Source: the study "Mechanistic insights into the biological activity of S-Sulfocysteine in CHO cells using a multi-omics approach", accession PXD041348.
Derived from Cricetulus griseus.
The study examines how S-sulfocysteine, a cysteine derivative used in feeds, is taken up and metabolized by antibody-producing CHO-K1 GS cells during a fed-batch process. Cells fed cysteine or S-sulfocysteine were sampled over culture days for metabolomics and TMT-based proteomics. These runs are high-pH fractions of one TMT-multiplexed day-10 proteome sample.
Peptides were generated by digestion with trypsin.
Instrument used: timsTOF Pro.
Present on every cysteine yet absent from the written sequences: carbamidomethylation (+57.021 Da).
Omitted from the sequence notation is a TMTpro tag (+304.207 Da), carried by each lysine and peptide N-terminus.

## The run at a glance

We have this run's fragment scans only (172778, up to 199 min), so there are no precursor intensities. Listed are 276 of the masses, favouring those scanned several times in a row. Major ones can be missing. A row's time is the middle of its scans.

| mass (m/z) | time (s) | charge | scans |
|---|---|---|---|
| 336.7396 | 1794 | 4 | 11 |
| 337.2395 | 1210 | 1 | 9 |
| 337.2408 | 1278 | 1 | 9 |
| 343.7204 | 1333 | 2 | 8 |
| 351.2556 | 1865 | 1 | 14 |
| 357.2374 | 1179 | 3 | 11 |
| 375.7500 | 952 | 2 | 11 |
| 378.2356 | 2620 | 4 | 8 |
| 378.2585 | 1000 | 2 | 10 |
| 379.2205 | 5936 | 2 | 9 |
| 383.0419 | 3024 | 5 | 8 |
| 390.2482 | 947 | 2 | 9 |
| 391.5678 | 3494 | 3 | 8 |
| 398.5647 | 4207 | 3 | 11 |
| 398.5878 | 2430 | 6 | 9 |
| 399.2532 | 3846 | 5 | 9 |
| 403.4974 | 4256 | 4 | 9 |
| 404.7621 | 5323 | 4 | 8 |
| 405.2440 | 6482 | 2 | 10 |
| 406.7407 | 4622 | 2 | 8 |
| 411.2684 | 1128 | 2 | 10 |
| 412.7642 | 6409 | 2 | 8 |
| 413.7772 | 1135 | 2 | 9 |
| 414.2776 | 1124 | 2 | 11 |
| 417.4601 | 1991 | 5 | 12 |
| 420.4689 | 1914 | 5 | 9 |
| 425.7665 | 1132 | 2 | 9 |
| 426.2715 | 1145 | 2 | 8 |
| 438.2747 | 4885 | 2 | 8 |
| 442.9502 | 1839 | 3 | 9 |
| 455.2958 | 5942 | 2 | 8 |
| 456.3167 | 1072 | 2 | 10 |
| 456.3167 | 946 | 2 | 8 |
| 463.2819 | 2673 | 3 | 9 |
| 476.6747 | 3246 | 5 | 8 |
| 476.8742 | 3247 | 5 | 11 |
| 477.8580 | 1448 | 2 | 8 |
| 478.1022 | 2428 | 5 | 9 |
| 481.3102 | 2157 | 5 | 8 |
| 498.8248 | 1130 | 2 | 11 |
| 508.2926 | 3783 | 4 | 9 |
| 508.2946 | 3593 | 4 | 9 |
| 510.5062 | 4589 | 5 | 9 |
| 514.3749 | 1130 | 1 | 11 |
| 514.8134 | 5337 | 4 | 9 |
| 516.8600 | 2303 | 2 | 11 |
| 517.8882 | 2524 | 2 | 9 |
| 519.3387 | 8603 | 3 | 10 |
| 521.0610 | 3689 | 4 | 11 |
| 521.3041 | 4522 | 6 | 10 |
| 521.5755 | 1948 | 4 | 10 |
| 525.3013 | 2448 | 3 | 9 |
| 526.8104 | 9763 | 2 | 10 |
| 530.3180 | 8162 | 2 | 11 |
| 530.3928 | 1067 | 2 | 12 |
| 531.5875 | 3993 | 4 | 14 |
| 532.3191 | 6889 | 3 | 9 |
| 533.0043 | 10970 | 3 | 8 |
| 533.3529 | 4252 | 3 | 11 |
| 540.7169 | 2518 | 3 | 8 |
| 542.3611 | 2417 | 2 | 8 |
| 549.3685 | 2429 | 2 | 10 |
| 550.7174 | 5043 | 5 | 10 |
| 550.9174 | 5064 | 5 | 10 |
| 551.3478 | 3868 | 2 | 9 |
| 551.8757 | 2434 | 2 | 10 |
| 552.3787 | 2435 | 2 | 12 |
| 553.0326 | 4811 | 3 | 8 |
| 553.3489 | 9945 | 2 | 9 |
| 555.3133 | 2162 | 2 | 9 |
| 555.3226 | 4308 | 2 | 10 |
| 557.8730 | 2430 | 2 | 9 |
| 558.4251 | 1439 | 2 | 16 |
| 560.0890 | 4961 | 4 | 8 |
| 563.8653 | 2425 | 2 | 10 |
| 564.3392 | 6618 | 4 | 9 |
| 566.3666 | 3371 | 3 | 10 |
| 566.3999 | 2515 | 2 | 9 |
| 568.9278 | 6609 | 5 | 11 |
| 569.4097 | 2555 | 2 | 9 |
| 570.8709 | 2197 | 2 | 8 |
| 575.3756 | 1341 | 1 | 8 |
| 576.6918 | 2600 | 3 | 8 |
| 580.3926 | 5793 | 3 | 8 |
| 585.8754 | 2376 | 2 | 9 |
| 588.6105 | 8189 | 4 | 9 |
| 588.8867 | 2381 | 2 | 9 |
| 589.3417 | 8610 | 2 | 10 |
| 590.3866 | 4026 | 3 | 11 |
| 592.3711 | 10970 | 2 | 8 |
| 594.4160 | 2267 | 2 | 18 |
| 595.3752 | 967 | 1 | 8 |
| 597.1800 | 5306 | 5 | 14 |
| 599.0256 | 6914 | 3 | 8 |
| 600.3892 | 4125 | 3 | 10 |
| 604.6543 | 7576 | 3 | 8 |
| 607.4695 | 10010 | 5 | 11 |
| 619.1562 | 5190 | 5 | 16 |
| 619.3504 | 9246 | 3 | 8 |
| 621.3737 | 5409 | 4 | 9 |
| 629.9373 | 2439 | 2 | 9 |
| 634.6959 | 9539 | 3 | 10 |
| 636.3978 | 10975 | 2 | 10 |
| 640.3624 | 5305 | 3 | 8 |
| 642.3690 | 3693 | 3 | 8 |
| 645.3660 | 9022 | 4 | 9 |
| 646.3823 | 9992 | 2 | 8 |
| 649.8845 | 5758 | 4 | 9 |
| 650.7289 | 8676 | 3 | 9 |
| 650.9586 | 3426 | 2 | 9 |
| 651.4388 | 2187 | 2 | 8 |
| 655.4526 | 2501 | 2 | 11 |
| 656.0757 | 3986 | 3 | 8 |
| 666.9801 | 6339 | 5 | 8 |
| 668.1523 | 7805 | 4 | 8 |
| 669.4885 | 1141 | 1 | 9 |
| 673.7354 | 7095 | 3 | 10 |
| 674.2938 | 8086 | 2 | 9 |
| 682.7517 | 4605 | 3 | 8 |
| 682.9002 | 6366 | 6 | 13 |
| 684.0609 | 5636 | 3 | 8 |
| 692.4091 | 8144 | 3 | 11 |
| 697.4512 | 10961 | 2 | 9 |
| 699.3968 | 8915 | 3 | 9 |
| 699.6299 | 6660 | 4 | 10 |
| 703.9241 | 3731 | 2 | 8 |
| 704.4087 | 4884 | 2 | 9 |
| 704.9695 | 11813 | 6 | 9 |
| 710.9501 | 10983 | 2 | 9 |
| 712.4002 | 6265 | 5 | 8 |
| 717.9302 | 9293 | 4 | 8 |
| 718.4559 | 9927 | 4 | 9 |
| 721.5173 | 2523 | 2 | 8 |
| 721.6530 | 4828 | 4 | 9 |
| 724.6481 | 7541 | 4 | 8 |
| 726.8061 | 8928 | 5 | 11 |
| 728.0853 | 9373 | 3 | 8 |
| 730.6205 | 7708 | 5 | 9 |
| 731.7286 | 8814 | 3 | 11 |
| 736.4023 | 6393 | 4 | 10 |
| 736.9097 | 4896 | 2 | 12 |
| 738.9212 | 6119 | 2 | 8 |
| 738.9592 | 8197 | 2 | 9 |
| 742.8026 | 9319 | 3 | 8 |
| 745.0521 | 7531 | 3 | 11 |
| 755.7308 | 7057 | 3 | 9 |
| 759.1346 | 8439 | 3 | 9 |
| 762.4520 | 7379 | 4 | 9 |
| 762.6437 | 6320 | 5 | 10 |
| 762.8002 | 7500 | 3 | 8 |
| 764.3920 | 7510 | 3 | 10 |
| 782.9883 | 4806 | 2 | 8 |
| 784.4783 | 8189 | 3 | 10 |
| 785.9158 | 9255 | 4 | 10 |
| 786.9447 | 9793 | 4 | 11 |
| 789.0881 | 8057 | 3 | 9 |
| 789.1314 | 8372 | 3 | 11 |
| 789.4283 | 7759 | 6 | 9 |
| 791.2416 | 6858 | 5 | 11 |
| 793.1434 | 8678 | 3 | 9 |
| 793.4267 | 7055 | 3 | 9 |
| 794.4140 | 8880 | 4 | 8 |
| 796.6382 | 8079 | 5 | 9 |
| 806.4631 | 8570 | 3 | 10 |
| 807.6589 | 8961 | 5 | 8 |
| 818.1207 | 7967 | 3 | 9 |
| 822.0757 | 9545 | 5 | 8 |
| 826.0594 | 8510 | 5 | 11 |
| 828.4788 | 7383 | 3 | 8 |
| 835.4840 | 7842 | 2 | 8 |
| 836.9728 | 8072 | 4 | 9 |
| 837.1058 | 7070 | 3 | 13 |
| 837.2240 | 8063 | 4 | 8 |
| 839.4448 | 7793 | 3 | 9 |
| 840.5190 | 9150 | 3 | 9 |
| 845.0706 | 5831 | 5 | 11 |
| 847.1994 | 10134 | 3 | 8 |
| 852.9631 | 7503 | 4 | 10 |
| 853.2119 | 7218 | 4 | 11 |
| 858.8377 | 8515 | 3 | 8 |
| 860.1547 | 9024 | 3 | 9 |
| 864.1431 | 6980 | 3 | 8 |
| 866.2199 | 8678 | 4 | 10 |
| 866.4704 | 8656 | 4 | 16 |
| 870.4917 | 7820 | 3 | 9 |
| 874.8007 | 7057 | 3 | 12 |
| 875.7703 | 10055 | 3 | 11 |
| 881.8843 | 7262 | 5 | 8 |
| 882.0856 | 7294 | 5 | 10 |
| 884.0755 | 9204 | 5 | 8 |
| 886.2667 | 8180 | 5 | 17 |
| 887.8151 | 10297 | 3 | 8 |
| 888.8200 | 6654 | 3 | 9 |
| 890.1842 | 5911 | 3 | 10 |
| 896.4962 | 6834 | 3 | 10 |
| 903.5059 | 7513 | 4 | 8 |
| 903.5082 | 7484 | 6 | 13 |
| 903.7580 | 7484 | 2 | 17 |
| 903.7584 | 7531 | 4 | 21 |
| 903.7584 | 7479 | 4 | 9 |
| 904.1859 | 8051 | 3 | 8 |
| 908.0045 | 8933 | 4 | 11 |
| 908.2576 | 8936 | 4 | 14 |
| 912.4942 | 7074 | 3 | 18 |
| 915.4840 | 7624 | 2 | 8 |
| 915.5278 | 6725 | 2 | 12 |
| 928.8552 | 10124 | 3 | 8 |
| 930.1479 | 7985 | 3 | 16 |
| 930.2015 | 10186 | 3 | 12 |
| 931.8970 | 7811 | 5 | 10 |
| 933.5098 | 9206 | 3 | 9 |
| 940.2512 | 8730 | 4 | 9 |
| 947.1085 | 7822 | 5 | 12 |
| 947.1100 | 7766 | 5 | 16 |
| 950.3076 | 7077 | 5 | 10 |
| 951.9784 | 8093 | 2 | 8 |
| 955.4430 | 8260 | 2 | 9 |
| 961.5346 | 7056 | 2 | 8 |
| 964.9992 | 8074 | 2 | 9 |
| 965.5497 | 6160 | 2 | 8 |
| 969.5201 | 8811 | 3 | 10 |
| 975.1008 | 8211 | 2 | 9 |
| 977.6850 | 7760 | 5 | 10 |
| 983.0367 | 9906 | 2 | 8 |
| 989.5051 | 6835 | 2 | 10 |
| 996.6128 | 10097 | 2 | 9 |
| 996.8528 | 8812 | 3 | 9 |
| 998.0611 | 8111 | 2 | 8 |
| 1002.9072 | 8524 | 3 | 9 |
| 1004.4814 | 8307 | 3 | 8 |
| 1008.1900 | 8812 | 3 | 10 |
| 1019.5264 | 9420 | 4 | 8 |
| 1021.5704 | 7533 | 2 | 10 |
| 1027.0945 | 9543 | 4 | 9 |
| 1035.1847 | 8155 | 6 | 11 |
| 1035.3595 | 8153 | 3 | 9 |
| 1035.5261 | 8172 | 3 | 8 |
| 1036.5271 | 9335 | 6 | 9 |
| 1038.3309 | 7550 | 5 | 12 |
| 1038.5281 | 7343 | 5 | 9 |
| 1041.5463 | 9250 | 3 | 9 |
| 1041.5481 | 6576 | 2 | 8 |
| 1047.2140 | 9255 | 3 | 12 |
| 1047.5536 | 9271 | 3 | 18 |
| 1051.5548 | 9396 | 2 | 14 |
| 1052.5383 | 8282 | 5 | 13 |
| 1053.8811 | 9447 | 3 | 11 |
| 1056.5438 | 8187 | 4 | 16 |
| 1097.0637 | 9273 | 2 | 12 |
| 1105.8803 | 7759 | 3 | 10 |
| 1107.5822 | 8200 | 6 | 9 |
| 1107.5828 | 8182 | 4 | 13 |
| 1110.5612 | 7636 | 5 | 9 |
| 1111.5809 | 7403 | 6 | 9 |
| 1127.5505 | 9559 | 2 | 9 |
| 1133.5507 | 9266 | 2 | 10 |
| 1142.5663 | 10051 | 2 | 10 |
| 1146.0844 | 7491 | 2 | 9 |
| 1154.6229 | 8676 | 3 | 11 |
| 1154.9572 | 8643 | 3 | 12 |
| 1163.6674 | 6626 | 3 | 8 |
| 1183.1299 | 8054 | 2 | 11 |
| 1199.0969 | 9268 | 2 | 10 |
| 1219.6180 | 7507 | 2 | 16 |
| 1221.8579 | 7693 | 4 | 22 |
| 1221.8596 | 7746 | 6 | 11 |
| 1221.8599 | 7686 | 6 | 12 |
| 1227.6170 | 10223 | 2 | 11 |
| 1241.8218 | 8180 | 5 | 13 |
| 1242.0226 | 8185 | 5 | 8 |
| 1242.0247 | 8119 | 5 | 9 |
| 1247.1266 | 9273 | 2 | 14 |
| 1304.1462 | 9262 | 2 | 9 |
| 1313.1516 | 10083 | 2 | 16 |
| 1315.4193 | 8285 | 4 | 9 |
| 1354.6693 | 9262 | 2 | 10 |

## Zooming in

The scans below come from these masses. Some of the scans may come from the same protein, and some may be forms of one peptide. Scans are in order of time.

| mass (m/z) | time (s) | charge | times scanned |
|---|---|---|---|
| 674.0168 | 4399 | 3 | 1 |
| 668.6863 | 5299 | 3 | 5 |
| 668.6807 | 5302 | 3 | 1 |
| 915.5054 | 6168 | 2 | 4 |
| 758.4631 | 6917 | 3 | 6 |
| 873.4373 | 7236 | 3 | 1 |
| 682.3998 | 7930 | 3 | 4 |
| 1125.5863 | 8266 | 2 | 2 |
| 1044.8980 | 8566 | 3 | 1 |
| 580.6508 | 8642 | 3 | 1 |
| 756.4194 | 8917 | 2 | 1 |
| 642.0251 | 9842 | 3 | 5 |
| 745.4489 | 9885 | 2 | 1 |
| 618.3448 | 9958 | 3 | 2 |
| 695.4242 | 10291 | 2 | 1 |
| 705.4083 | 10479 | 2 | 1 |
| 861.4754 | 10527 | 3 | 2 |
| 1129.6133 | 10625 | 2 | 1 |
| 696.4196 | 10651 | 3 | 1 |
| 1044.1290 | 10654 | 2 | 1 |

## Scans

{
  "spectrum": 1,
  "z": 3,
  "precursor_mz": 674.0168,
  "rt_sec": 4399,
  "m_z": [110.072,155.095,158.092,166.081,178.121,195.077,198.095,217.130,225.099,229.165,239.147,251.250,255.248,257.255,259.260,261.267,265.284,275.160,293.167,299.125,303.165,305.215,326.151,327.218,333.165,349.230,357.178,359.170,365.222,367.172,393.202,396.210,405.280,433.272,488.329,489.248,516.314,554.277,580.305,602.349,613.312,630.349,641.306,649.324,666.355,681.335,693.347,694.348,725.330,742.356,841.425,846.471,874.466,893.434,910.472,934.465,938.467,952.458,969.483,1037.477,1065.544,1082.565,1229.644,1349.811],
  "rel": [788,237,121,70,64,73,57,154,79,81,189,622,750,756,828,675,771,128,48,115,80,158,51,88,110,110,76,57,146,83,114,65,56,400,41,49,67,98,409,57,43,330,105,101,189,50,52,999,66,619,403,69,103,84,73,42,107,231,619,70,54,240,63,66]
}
Candidate: QM[Oxidation]NPFIQVTSHQNR
How sure: 0.99
Other candidates: n/a
Protein: Ubiquitin-like modifier-activating enzyme 1 (Uba1, G3IBG3)
Assigned peaks:
| m/z | ion |
|---|---|
| 110.072 | imm. H |
| 158.092 | y1-17 |
| 225.099 | int SH |
| 305.215 | tag ion |
| 359.170 | int NPF |
| 405.280 | a1 |
| 433.272 | b1 |
| 554.277 | y4 |
| 580.305 | b2 |
| 630.349 | b3-64 |
| 641.306 | y5 |
| 666.355 | a3 |
| 694.348 | b3 |
| 725.330 | y6-17 |
| 742.356 | y6 |
| 841.425 | y7 |
| 874.466 | b5-64 |
| 910.472 | a5 |
| 938.467 | b5 |
| 952.458 | y8-17 |
| 969.483 | y8 |
| 1065.544 | y9-17 |
| 1082.565 | y9 |
| 1229.644 | y10 |

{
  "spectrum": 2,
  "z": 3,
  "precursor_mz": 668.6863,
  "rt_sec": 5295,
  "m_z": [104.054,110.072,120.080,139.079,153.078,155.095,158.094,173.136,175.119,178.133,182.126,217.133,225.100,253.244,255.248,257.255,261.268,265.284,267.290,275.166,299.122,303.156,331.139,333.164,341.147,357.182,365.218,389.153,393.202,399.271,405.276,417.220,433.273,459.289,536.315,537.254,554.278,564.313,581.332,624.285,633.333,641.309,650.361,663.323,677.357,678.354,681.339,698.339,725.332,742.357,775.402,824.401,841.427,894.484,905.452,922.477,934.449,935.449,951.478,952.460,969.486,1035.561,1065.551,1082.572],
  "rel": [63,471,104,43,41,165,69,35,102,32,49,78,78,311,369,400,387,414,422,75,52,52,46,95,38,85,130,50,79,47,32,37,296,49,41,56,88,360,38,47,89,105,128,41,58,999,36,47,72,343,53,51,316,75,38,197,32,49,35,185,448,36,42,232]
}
Compared with scan 1, this peptide measures about 15.99 Da lighter. Shared peaks include that scan's b1, y4, y5, y6, y7, y8 and y9. Moved by the same mass: that scan's b2 to 564.313, b3 to 678.354, b5 to 922.477.
Candidate: QMNPFIQVTSHQNR
How sure: 0.99
Other candidates: n/a
Protein: Ubiquitin-like modifier-activating enzyme 1 (Uba1, G3IBG3)
Assigned peaks:
| m/z | ion |
|---|---|
| 104.054 | imm. M |
| 110.072 | imm. H |
| 120.080 | imm. F |
| 158.094 | y1-17 |
| 175.119 | y1 |
| 225.100 | int SH |
| 405.276 | a1 |
| 417.220 | y3 |
| 433.273 | b1 |
| 536.315 | a2 |
| 537.254 | y4-17 |
| 554.278 | y4 |
| 564.313 | b2 |
| 624.285 | y5-17 |
| 641.309 | y5 |
| 650.361 | a3 |
| 678.354 | b3 |
| 725.332 | y6-17 |
| 742.357 | y6 |
| 775.402 | b4 |
| 824.401 | y7-17 |
| 841.427 | y7 |
| 894.484 | a5 |
| 905.452 | b5-17 |
| 922.477 | b5 |
| 951.478 | y8-18 |
| 952.460 | y8-17 |
| 969.486 | y8 |
| 1035.561 | b6 |
| 1065.551 | y9-17 |
| 1082.572 | y9 |

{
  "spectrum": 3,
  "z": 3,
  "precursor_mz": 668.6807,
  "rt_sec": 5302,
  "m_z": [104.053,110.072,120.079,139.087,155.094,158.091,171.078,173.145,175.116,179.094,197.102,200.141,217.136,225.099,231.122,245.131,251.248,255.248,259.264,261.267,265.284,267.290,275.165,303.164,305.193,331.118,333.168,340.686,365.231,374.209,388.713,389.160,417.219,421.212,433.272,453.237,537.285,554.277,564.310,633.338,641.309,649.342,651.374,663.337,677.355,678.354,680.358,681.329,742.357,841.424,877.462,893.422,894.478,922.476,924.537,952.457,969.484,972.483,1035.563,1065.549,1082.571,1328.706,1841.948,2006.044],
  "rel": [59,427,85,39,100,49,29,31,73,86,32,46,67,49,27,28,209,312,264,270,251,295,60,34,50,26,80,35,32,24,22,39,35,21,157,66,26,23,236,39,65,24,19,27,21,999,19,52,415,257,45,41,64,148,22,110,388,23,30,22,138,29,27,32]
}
The same precursor as scan 2 and at about the same time. Shared peaks include scan 2's y1, y3, y4, y5, y6, y7, y8 and y9.
Candidate: QMNPFIQVTSHQNR
How sure: 0.99
Other candidates: n/a
Protein: Ubiquitin-like modifier-activating enzyme 1 (Uba1, G3IBG3)
Assigned peaks:
| m/z | ion |
|---|---|
| 104.053 | imm. M |
| 110.072 | imm. H |
| 120.079 | imm. F |
| 158.091 | y1-17 |
| 175.116 | y1 |
| 197.102 | int SH-28 |
| 225.099 | int SH |
| 417.219 | y3 |
| 421.212 | y7^2+ |
| 433.272 | b1 |
| 554.277 | y4 |
| 564.310 | b2 |
| 641.309 | y5 |
| 678.354 | b3 |
| 742.357 | y6 |
| 841.424 | y7 |
| 894.478 | a5 |
| 922.476 | b5 |
| 952.457 | y8-17 |
| 969.484 | y8 |
| 1035.563 | b6 |
| 1065.549 | y9-17 |
| 1082.571 | y9 |

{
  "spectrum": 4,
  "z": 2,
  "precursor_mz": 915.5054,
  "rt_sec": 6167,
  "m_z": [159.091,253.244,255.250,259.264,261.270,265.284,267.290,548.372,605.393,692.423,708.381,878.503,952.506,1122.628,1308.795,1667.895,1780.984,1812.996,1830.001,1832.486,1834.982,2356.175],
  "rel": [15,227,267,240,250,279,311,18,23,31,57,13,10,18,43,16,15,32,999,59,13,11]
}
Candidate: TSSGAPFWSGPK
How sure: 0.90
Other candidates: n/a
Protein: Ubiquitin-like modifier-activating enzyme 1 (Uba1, G3IBG3)
Assigned peaks:
| m/z | ion |
|---|---|
| 159.091 | imm. W |
| 548.372 | y2 |
| 605.393 | y3 |
| 692.423 | y4 |
| 708.381 | b5 |
| 878.503 | y5 |
| 952.506 | b7 |
| 1122.628 | y7 |
| 1830.001 | p |

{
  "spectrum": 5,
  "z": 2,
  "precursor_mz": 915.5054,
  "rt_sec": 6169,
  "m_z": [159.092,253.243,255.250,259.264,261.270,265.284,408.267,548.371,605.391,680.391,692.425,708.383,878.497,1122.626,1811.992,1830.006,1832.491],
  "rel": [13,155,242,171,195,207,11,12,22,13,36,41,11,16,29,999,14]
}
Same precursor as scan 4 and at about the same time. Recurring here: that scan's b5, y2, y3, y4, y5 and y7.
Candidate: TSSGAPFWSGPK
How sure: 0.90
Other candidates: n/a
Protein: Ubiquitin-like modifier-activating enzyme 1 (Uba1, G3IBG3)
Assigned peaks:
| m/z | ion |
|---|---|
| 159.092 | imm. W |
| 548.371 | y2 |
| 605.391 | y3 |
| 680.391 | a5 |
| 692.425 | y4 |
| 708.383 | b5 |
| 878.497 | y5 |
| 1122.626 | y7 |
| 1830.006 | p |

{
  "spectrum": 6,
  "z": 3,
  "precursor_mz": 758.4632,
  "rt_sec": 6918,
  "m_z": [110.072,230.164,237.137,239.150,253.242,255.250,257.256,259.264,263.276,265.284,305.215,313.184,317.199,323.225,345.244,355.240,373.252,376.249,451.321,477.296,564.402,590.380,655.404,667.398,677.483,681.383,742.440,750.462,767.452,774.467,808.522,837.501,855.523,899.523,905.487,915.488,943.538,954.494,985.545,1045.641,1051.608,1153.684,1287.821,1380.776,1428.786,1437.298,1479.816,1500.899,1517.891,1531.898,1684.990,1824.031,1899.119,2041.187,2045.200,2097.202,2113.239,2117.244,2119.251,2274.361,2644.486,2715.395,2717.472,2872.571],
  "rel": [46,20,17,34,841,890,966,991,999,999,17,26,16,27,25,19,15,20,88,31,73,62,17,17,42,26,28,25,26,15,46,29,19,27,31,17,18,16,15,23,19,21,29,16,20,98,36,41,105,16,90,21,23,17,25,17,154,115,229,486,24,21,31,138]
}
Candidate: ATLPSPDKLSGFK
How sure: 0.90
Other candidates: n/a
Protein: Ubiquitin-like modifier-activating enzyme 1 (Uba1, G3IBG3)
Assigned peaks:
| m/z | ion |
|---|---|
| 305.215 | tag ion |
| 376.249 | b1 |
| 451.321 | y1 |
| 477.296 | b2 |
| 590.380 | b3 |
| 655.404 | y3 |
| 742.440 | y4 |
| 750.462 | y8^2+ |
| 774.467 | b5 |
| 837.501 | y5-18 |
| 855.523 | y5 |
| 1287.821 | y6 |

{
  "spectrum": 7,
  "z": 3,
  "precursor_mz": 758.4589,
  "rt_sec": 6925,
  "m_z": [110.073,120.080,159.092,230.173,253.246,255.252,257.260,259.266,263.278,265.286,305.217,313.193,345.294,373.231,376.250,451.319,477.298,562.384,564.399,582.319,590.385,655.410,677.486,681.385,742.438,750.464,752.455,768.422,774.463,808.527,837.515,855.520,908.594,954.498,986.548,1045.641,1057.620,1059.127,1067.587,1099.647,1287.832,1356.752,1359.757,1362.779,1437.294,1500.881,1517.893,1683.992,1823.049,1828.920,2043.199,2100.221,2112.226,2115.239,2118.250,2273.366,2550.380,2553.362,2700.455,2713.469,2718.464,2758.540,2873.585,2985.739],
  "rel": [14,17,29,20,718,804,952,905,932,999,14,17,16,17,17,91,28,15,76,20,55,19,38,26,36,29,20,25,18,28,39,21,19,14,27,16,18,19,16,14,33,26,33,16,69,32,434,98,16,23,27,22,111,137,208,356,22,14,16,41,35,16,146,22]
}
The same precursor as scan 6 and at about the same time. Recurring here: scan 6's b3, b5, y1, y3, y4, y5, y6 and y8^2+.
Candidate: ATLPSPDKLSGFK
How sure: 0.90
Other candidates: n/a
Protein: Ubiquitin-like modifier-activating enzyme 1 (Uba1, G3IBG3)
Assigned peaks:
| m/z | ion |
|---|---|
| 120.080 | imm. F |
| 376.250 | b1 |
| 451.319 | y1 |
| 477.298 | b2 |
| 562.384 | a3 |
| 590.385 | b3 |
| 655.410 | y3 |
| 742.438 | y4 |
| 750.464 | y8^2+ |
| 752.455 | p-18^3+ |
| 774.463 | b5 |
| 837.515 | y5-18 |
| 855.520 | y5 |
| 986.548 | b7 |
| 1287.832 | y6 |
| 1683.992 | y10 |
| 1823.049 | b12 |
| 2273.366 | p |

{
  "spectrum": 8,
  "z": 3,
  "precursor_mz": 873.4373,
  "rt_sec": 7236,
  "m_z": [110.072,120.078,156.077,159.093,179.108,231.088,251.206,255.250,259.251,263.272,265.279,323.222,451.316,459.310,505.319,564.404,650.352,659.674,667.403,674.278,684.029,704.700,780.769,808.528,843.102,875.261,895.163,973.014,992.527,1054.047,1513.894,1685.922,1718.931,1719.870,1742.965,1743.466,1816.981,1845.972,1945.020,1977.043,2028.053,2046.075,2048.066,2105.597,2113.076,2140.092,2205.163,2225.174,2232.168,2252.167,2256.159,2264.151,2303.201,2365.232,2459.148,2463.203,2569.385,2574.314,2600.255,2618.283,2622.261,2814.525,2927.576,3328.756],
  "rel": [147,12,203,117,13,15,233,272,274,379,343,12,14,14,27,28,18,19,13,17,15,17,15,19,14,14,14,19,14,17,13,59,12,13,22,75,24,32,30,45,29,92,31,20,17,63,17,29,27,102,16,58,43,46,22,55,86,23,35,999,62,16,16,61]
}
Candidate: SLVLQRPQTWGDCVTWACH
How sure: 0.40
Other candidates: n/a
Protein: Ubiquitin-like modifier-activating enzyme 1 (Uba1, G3IBG3), if the peptide is right
Assigned peaks:
| m/z | ion |
|---|---|
| 110.072 | imm. H |
| 156.077 | y1 |
| 159.093 | imm. W |
| 674.278 | y5 |
| 973.014 | b14^2+ |
| 1513.894 | b10 |
| 1685.922 | b12 |
| 1845.972 | b13 |
| 1945.020 | b14 |
| 2028.053 | b15-18 |
| 2046.075 | b15 |
| 2232.168 | b16 |
| 2303.201 | b17 |
| 2463.203 | b18 |
| 2618.283 | p |

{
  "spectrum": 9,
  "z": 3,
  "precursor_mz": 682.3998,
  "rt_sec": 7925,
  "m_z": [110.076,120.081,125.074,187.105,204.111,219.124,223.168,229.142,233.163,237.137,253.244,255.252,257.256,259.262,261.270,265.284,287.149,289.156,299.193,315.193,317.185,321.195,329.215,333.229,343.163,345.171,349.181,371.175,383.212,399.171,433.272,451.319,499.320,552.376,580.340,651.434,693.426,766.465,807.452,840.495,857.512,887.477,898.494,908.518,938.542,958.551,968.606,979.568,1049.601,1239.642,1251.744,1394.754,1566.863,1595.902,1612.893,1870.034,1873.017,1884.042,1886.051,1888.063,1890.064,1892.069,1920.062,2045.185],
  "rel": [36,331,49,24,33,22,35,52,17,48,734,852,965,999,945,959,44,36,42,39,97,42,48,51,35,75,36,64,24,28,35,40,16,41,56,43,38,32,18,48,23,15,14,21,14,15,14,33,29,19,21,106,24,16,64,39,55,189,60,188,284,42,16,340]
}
Candidate: QFLFRPWDVTK
How sure: 0.90
Other candidates: n/a
Protein: Ubiquitin-like modifier-activating enzyme 1 (Uba1, G3IBG3)
Assigned peaks:
| m/z | ion |
|---|---|
| 120.081 | imm. F |
| 433.272 | b1 |
| 451.319 | y1 |
| 552.376 | y2 |
| 580.340 | b2 |
| 651.434 | y3 |
| 693.426 | b3 |
| 766.465 | y4 |
| 840.495 | b4 |
| 979.568 | b5-17 |
| 1049.601 | y6 |
| 1394.754 | b8 |
| 1595.902 | y10-17 |
| 1612.893 | y10 |
| 2045.185 | p |

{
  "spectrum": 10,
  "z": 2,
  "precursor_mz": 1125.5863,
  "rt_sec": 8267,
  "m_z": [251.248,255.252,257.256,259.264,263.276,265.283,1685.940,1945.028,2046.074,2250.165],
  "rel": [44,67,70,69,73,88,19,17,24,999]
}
Candidate: SLVLQRPQTWGDCVTW
How sure: 0.60
Other candidates: n/a
Protein: Ubiquitin-like modifier-activating enzyme 1 (Uba1, G3IBG3), if the peptide is right
Assigned peaks:
| m/z | ion |
|---|---|
| 1685.940 | b12 |
| 1945.028 | b14 |
| 2046.074 | b15 |
| 2250.165 | p |

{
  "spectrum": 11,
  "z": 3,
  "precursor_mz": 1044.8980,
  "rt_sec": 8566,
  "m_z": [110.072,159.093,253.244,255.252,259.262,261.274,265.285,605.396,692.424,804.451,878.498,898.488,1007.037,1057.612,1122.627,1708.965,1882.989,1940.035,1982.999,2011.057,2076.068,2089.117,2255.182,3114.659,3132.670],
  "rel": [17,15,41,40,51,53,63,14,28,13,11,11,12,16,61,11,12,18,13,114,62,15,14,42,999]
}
Relative to scan 4, the neutral mass is about 1302.68 Da heavier. Recurring here: that scan's y3, y4, y5 and y7. Shifted by that mass: that scan's b5 to 2011.057 (b16 here), b7 to 2255.182 (b18 here).
Candidate: QLLHNFPPDQLTSSGAPFWSGPK
How sure: 0.90
Other candidates: n/a
Protein: Ubiquitin-like modifier-activating enzyme 1 (Uba1, G3IBG3)
Assigned peaks:
| m/z | ion |
|---|---|
| 110.072 | imm. H |
| 159.093 | imm. W |
| 605.396 | y3 |
| 692.424 | y4 |
| 804.451 | b11^2+ |
| 878.498 | y5 |
| 898.488 | b13^2+ |
| 1057.612 | b6 |
| 1122.627 | y7 |
| 1882.989 | b14 |
| 1940.035 | b15 |
| 2011.057 | b16 |
| 2076.068 | y17 |
| 2255.182 | b18 |
| 3132.670 | p |

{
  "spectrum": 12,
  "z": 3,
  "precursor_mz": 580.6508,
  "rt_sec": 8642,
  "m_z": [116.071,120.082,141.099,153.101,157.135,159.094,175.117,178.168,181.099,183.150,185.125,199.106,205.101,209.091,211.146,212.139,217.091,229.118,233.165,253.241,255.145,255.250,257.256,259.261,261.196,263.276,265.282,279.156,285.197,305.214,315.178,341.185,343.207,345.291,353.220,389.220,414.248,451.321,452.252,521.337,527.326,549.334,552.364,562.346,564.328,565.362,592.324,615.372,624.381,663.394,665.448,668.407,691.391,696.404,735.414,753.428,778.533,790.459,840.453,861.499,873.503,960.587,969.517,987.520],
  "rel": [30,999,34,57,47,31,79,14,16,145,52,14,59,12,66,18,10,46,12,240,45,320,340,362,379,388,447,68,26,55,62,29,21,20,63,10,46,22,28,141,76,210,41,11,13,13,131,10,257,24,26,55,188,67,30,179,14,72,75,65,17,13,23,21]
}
Candidate: PFFGFSEPLAAPR
How sure: 0.99
Other candidates: n/a
Protein: Ubiquitin-like modifier-activating enzyme 1 (Uba1, G3IBG3)
Assigned peaks:
| m/z | ion |
|---|---|
| 120.082 | imm. F |
| 175.117 | y1 |
| 255.145 | y2-17 |
| 305.214 | tag ion |
| 343.207 | y3 |
| 353.220 | int PLAA |
| 414.248 | y4 |
| 521.337 | a2 |
| 527.326 | y5 |
| 549.334 | b2 |
| 624.381 | y6 |
| 668.407 | a3 |
| 696.404 | b3 |
| 735.414 | b4-18 |
| 753.428 | b4 |
| 840.453 | y8 |
| 969.517 | b6-18 |
| 987.520 | b6 |

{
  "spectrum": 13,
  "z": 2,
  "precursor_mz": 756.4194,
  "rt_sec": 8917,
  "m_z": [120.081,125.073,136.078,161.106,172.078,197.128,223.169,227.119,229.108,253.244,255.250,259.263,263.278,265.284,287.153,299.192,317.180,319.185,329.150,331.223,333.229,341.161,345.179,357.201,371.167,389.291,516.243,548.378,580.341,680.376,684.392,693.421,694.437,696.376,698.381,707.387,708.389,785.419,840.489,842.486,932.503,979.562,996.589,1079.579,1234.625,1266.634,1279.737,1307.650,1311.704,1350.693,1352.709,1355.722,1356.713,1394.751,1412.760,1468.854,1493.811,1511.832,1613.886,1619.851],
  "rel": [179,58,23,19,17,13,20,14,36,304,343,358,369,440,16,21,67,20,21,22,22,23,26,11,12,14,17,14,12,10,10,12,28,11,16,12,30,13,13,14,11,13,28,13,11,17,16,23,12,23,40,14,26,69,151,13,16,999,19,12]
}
Relative to scan 9, the neutral mass is about 533.35 Da lighter. Recurring here: scan 9's b2, b3, b4 and b8. Moved by the same mass: scan 9's y6 to 516.243 (y4 here).
Candidate: QFLFRPWDV
How sure: 0.90
Other candidates: n/a
Protein: Ubiquitin-like modifier-activating enzyme 1 (Uba1, G3IBG3)
Assigned peaks:
| m/z | ion |
|---|---|
| 120.081 | imm. F |
| 516.243 | y4 |
| 580.341 | b2 |
| 693.421 | b3 |
| 840.489 | b4 |
| 932.503 | y7 |
| 979.562 | b5-17 |
| 996.589 | b5 |
| 1079.579 | y8 |
| 1279.737 | b7 |
| 1394.751 | b8 |
| 1511.832 | p |

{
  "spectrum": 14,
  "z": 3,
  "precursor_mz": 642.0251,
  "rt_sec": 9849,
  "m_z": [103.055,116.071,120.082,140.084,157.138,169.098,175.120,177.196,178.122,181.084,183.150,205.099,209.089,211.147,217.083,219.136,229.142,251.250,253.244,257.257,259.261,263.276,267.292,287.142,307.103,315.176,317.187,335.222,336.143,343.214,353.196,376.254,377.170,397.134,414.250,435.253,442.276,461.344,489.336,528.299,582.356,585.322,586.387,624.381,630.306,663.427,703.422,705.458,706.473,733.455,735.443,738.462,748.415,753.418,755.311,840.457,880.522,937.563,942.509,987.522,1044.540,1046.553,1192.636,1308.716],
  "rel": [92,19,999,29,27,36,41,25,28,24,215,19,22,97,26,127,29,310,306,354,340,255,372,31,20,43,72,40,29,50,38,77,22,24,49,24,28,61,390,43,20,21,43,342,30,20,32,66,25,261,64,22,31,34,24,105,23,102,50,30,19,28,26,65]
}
Compared with scan 12, this peptide measures about 184.12 Da heavier. Shared peaks include that scan's y1, y3, y4, y6 and y8. Shifted by that mass: scan 12's b2 to 733.455 (b4 here), b3 to 880.522 (b5 here), b4 to 937.563 (b6 here).
Candidate: ALPFFGFSEPLAAPR
How sure: 0.99
Other candidates: n/a
Protein: Ubiquitin-like modifier-activating enzyme 1 (Uba1, G3IBG3)
Assigned peaks:
| m/z | ion |
|---|---|
| 120.082 | imm. F |
| 169.098 | int AP |
| 175.120 | y1 |
| 205.099 | int FG |
| 217.083 | int SE |
| 343.214 | y3 |
| 376.254 | b1 |
| 414.250 | y4 |
| 461.344 | a2 |
| 489.336 | b2 |
| 586.387 | b3 |
| 624.381 | y6 |
| 705.458 | a4 |
| 733.455 | b4 |
| 753.418 | y7 |
| 840.457 | y8 |
| 880.522 | b5 |
| 937.563 | b6 |
| 987.522 | y9 |
| 1044.540 | y10 |

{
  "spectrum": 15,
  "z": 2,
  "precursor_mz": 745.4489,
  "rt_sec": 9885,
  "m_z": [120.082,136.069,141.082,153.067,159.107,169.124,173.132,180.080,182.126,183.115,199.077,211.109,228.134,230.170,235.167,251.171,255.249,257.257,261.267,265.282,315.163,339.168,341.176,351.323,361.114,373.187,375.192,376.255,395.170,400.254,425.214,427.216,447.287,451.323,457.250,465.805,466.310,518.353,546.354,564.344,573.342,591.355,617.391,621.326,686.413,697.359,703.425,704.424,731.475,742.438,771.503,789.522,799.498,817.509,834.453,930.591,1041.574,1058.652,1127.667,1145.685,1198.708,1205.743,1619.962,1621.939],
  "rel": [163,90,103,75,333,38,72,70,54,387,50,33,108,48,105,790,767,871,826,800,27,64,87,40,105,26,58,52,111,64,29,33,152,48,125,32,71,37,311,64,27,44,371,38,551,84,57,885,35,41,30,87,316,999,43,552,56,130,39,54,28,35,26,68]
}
Candidate: AAVASLLQSVQV
How sure: 0.99
Other candidates: n/a
Protein: Ubiquitin-like modifier-activating enzyme 1 (Uba1, G3IBG3)
Assigned peaks:
| m/z | ion |
|---|---|
| 228.134 | y2-18 |
| 315.163 | int QSV |
| 376.255 | b1 |
| 447.287 | b2 |
| 518.353 | a3 |
| 546.354 | b3 |
| 617.391 | b4 |
| 686.413 | b5-18 |
| 704.424 | b5 |
| 799.498 | b6-18 |
| 817.509 | b6 |
| 930.591 | b7 |
| 1058.652 | b8 |
| 1127.667 | b9-18 |
| 1145.685 | b9 |

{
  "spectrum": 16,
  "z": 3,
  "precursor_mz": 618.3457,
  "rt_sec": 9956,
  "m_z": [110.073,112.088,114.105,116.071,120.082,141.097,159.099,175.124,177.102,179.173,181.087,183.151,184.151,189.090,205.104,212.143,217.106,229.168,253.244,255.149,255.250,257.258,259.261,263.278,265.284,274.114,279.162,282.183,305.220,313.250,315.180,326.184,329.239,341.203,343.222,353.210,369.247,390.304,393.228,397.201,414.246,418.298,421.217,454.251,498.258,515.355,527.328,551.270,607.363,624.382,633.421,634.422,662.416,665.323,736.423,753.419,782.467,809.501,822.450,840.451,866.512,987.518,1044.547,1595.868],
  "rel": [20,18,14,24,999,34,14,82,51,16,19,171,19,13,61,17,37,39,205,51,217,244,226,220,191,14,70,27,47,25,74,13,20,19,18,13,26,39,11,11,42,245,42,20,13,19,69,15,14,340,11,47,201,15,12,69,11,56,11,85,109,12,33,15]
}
Compared with scan 14, the neutral mass is about 71.04 Da lighter. Recurring here: that scan's y4, y6, y7, y8, y9 and y10. Moved by the same mass: scan 14's b2 to 418.298 (b1 here), b3 to 515.355 (b2 here), b4 to 662.416 (b3 here), b5 to 809.501 (b4 here), b6 to 866.512 (b5 here).
Candidate: LPFFGFSEPLAAPR
How sure: 0.99
Other candidates: n/a
Protein: Ubiquitin-like modifier-activating enzyme 1 (Uba1, G3IBG3)
Assigned peaks:
| m/z | ion |
|---|---|
| 112.088 | imm. R-17 |
| 120.082 | imm. F |
| 255.149 | y2-17 |
| 282.183 | int PLA |
| 326.184 | y3-17 |
| 390.304 | a1 |
| 414.246 | y4 |
| 418.298 | b1 |
| 515.355 | b2 |
| 527.328 | y5 |
| 607.363 | y6-17 |
| 624.382 | y6 |
| 634.422 | a3 |
| 662.416 | b3 |
| 753.419 | y7 |
| 809.501 | b4 |
| 822.450 | y8-18 |
| 840.451 | y8 |
| 866.512 | b5 |
| 987.518 | y9 |
| 1044.547 | y10 |

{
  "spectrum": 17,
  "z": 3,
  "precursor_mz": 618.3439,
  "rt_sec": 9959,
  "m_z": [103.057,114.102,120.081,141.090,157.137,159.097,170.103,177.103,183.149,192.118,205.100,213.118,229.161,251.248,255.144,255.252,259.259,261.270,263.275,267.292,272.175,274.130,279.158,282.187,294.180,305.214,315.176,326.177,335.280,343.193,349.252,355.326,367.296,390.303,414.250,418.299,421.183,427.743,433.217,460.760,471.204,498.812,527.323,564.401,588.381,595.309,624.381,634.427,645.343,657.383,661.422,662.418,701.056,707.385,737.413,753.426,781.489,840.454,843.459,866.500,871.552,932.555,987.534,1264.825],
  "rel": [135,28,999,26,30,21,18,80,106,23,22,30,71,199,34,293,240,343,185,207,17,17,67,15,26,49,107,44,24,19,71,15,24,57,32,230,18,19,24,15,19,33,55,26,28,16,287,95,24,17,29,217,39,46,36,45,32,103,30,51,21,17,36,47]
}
Same precursor as scan 16 and at about the same time. Recurring here: that scan's b3, b5, y4, y5, y6, y7, y8 and y9.
Candidate: LPFFGFSEPLAAPR
How sure: 0.99
Other candidates: n/a
Protein: Ubiquitin-like modifier-activating enzyme 1 (Uba1, G3IBG3)
Assigned peaks:
| m/z | ion |
|---|---|
| 120.081 | imm. F |
| 255.144 | y2-17 |
| 272.175 | y2 |
| 305.214 | tag ion |
| 326.177 | y3-17 |
| 390.303 | a1 |
| 414.250 | y4 |
| 418.299 | b1 |
| 527.323 | y5 |
| 624.381 | y6 |
| 634.427 | a3 |
| 662.418 | b3 |
| 753.426 | y7 |
| 840.454 | y8 |
| 866.500 | b5 |
| 987.534 | y9 |

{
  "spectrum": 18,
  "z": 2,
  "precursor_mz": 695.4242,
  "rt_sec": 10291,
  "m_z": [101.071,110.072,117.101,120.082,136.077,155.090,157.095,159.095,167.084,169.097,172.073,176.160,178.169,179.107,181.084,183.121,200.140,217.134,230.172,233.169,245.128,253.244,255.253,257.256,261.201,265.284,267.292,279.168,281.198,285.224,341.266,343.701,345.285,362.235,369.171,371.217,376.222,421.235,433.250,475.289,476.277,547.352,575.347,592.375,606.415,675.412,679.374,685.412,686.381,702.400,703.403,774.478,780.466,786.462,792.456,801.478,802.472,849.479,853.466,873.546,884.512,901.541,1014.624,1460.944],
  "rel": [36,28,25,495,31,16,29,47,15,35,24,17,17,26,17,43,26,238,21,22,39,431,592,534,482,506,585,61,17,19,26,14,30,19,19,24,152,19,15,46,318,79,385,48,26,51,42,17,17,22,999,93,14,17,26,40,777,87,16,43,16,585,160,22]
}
Candidate: GNVQVVIPFL
How sure: 0.99
Other candidates: n/a
Protein: Ubiquitin-like modifier-activating enzyme 1 (Uba1, G3IBG3)
Assigned peaks:
| m/z | ion |
|---|---|
| 101.071 | imm. Q |
| 120.082 | imm. F |
| 217.134 | int PF-28 |
| 245.128 | int PF |
| 279.168 | y2 |
| 362.235 | b1 |
| 376.222 | y3 |
| 476.277 | b2 |
| 547.352 | a3 |
| 575.347 | b3 |
| 675.412 | a4 |
| 686.381 | b4-17 |
| 703.403 | b4 |
| 774.478 | a5 |
| 802.472 | b5 |
| 873.546 | a6 |
| 884.512 | b6-17 |
| 901.541 | b6 |
| 1014.624 | b7 |

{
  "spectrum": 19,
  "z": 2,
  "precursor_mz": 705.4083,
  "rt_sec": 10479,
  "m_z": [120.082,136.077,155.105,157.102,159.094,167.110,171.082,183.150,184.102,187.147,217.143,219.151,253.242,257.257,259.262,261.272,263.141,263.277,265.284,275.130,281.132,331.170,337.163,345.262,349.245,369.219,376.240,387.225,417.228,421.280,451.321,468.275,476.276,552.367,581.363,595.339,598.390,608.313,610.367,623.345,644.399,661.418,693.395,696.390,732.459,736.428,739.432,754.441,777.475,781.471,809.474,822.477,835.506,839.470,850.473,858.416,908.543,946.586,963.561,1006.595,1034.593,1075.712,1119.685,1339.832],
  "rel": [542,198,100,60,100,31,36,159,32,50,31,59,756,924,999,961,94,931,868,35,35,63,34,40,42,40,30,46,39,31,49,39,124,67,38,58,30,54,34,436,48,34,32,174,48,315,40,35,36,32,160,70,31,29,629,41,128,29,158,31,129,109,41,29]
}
Candidate: NGFLNLALPF
How sure: 0.99
Other candidates: n/a
Protein: Ubiquitin-like modifier-activating enzyme 1 (Uba1, G3IBG3)
Assigned peaks:
| m/z | ion |
|---|---|
| 120.082 | imm. F |
| 263.141 | y2 |
| 476.276 | b2 |
| 623.345 | b3 |
| 736.428 | b4 |
| 822.477 | a5 |
| 850.473 | b5 |
| 963.561 | b6 |
| 1006.595 | a7 |
| 1034.593 | b7 |

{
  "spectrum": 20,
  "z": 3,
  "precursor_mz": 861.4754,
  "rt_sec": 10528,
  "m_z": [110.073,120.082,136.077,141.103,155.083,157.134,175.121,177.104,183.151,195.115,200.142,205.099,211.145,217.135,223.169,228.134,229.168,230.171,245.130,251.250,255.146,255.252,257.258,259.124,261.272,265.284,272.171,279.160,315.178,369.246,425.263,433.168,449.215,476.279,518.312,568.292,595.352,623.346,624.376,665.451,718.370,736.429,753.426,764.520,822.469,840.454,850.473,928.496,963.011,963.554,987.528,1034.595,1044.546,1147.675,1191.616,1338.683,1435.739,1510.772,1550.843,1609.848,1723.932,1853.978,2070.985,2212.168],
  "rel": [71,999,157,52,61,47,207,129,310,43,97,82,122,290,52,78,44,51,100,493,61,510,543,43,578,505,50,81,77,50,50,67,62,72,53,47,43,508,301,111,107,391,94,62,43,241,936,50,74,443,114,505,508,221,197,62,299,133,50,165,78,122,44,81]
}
Compared with scan 14, the neutral mass is about 658.35 Da heavier. The peaks in common include that scan's y1, y6, y7, y8, y9 and y10. Moved by the same mass: that scan's b1 to 1034.595 (b7 here), b2 to 1147.675 (b8 here).
Candidate: NGFLNLALPFFGFSEPLAAPR
How sure: 0.99
Other candidates: n/a
Protein: Ubiquitin-like modifier-activating enzyme 1 (Uba1, G3IBG3)
Assigned peaks:
| m/z | ion |
|---|---|
| 120.082 | imm. F |
| 175.121 | y1 |
| 177.104 | int GF-28 |
| 183.151 | int LP-28 |
| 205.099 | int GF |
| 211.145 | int LP |
| 217.135 | int PF-28 |
| 228.134 | int LN |
| 245.130 | int PF |
| 255.146 | y2-17 |
| 272.171 | y2 |
| 449.215 | int PFFG |
| 476.279 | b2 |
| 595.352 | a3 |
| 623.346 | b3 |
| 624.376 | y6 |
| 718.370 | y13^2+ |
| 736.429 | b4 |
| 753.426 | y7 |
| 840.454 | y8 |
| 850.473 | b5 |
| 963.554 | b6 |
| 987.528 | y9 |
| 1034.595 | b7 |
| 1044.546 | y10 |
| 1147.675 | b8 |
| 1191.616 | y11 |
| 1338.683 | y12 |
| 1435.739 | y13 |

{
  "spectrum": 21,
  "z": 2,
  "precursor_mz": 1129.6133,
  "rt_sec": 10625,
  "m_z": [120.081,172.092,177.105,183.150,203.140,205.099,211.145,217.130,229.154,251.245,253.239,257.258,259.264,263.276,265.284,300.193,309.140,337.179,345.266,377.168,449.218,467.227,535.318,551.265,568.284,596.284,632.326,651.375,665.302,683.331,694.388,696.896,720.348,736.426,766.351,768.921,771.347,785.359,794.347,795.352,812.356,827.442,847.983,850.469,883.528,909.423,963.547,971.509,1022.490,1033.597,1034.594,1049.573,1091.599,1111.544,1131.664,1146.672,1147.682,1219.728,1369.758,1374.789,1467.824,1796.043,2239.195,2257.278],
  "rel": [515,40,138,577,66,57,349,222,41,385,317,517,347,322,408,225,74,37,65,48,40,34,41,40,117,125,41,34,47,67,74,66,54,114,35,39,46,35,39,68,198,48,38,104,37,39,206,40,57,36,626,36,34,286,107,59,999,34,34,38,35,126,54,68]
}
Compared with scan 20, this peptide measures about 324.19 Da lighter. The peaks in common include scan 20's b4, b5, b6, b7 and b8. Shifted by that mass: that scan's y10 to 720.348 (y7 here), y13 to 1111.544 (y10 here).
Candidate: NGFLNLALPFFGFSEPLA
How sure: 0.80
Other candidates: n/a
Protein: Ubiquitin-like modifier-activating enzyme 1 (Uba1, G3IBG3), if the peptide is right
Assigned peaks:
| m/z | ion |
|---|---|
| 120.081 | imm. F |
| 203.140 | y2 |
| 300.193 | y3 |
| 449.218 | int PFFG |
| 596.284 | int PFFGF |
| 720.348 | y7 |
| 736.426 | b4 |
| 850.469 | b5 |
| 963.547 | b6 |
| 1034.594 | b7 |
| 1111.544 | y10 |
| 1147.682 | b8 |
| 1374.789 | b10-17 |

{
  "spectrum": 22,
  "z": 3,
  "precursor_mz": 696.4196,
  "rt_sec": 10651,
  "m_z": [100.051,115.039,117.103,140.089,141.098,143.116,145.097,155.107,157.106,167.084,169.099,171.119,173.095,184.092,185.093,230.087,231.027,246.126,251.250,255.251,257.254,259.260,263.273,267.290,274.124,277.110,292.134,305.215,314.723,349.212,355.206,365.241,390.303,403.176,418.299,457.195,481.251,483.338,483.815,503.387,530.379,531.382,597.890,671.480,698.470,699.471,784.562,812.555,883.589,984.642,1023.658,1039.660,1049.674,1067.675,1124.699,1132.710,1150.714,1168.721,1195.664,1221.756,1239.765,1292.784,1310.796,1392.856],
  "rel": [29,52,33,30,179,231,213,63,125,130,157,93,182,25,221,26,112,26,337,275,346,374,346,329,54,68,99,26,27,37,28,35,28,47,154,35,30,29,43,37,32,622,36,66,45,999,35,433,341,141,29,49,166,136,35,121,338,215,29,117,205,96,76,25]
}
Candidate: IIPAIATTTAAVVGLVCL
How sure: 0.90
Other candidates: n/a
Protein: Ubiquitin-like modifier-activating enzyme 1 (Uba1, G3IBG3)
Assigned peaks:
| m/z | ion |
|---|---|
| 274.124 | y2-18 |
| 292.134 | y2 |
| 305.215 | tag ion |
| 390.303 | a1 |
| 418.299 | b1 |
| 503.387 | a2 |
| 531.382 | b2 |
| 671.480 | a4 |
| 699.471 | b4 |
| 784.562 | a5 |
| 812.555 | b5 |
| 883.589 | b6 |
| 984.642 | b7 |
| 1067.675 | b8-18 |
| 1168.721 | b9-18 |
| 1239.765 | b10-18 |
| 1310.796 | b11-18 |

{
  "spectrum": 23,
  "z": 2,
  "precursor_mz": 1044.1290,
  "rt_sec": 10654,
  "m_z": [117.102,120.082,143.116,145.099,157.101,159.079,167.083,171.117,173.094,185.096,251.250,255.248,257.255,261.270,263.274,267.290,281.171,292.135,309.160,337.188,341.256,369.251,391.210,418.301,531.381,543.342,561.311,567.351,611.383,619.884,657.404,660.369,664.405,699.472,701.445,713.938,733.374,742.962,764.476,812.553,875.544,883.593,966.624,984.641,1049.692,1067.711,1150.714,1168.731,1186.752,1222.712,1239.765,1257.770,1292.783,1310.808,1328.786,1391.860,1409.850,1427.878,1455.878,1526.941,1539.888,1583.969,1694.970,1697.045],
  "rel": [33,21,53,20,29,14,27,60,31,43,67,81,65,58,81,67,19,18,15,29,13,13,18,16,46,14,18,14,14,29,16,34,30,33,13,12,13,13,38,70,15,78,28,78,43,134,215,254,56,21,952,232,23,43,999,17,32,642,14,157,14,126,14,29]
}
Same neutral mass as scan 22, in a different charge state and at about the same time. Shared peaks include that scan's b1, b2, b4, b5, b6, b7 and y2.
Candidate: IIPAIATTTAAVVGLVCL
How sure: 0.99
Other candidates: n/a
Protein: Ubiquitin-like modifier-activating enzyme 1 (Uba1, G3IBG3)
Assigned peaks:
| m/z | ion |
|---|---|
| 292.135 | y2 |
| 369.251 | int VVGL |
| 418.301 | b1 |
| 531.381 | b2 |
| 561.311 | y5 |
| 660.369 | y6 |
| 699.472 | b4 |
| 812.553 | b5 |
| 883.593 | b6 |
| 966.624 | b7-18 |
| 984.641 | b7 |
| 1168.731 | b9-18 |
| 1186.752 | b9 |
| 1239.765 | b10-18 |
| 1257.770 | b10 |
| 1310.808 | b11-18 |
| 1328.786 | b11 |
| 1409.850 | b12-18 |
| 1427.878 | b12 |
| 1526.941 | b13 |
| 1583.969 | b14 |
| 1697.045 | b15 |

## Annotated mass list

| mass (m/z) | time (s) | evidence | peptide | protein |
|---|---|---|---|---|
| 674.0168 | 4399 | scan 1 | QM[Oxidation]NPFIQVTSHQNR | Uba1 |
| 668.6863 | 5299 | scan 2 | QMNPFIQVTSHQNR | Uba1 |
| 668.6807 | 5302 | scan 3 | QMNPFIQVTSHQNR | Uba1 |
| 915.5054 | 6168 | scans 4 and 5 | TSSGAPFWSGPK | Uba1 |
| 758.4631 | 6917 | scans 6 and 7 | ATLPSPDKLSGFK | Uba1 |
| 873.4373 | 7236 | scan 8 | SLVLQRPQTWGDCVTWACH (only a guess) | Uba1, if the peptide is right |
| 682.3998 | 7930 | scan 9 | QFLFRPWDVTK | Uba1 |
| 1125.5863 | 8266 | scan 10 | SLVLQRPQTWGDCVTW (uncertain) | Uba1, if the peptide is right |
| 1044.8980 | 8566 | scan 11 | QLLHNFPPDQLTSSGAPFWSGPK | Uba1 |
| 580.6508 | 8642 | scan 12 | PFFGFSEPLAAPR | Uba1 |
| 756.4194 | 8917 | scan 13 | QFLFRPWDV | Uba1 |
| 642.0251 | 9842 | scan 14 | ALPFFGFSEPLAAPR | Uba1 |
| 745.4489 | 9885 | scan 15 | AAVASLLQSVQV | Uba1 |
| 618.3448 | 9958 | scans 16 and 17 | LPFFGFSEPLAAPR | Uba1 |
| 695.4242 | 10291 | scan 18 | GNVQVVIPFL | Uba1 |
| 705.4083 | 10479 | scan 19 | NGFLNLALPF | Uba1 |
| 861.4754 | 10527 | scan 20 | NGFLNLALPFFGFSEPLAAPR | Uba1 |
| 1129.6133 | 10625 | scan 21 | NGFLNLALPFFGFSEPLA (uncertain) | Uba1, if the peptide is right |
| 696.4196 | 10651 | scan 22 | IIPAIATTTAAVVGLVCL | Uba1 |
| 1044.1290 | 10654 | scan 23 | IIPAIATTTAAVVGLVCL | Uba1 |

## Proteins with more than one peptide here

- Scans 1, 2, 3, 4, 5, 6, 7, 9, 11, 12, 13, 14, 15, 16, 17, 18, 19, 20, 22 and 23: 14 peptides of Ubiquitin-like modifier-activating enzyme 1 (Uba1, G3IBG3). These scans cover residues 516-526, 538-551, 605-614, 724-746, 785-796, 831-843, 890-907 and 924-944 of its 1058 residues. Scans 8, 10 and 21 may belong here too.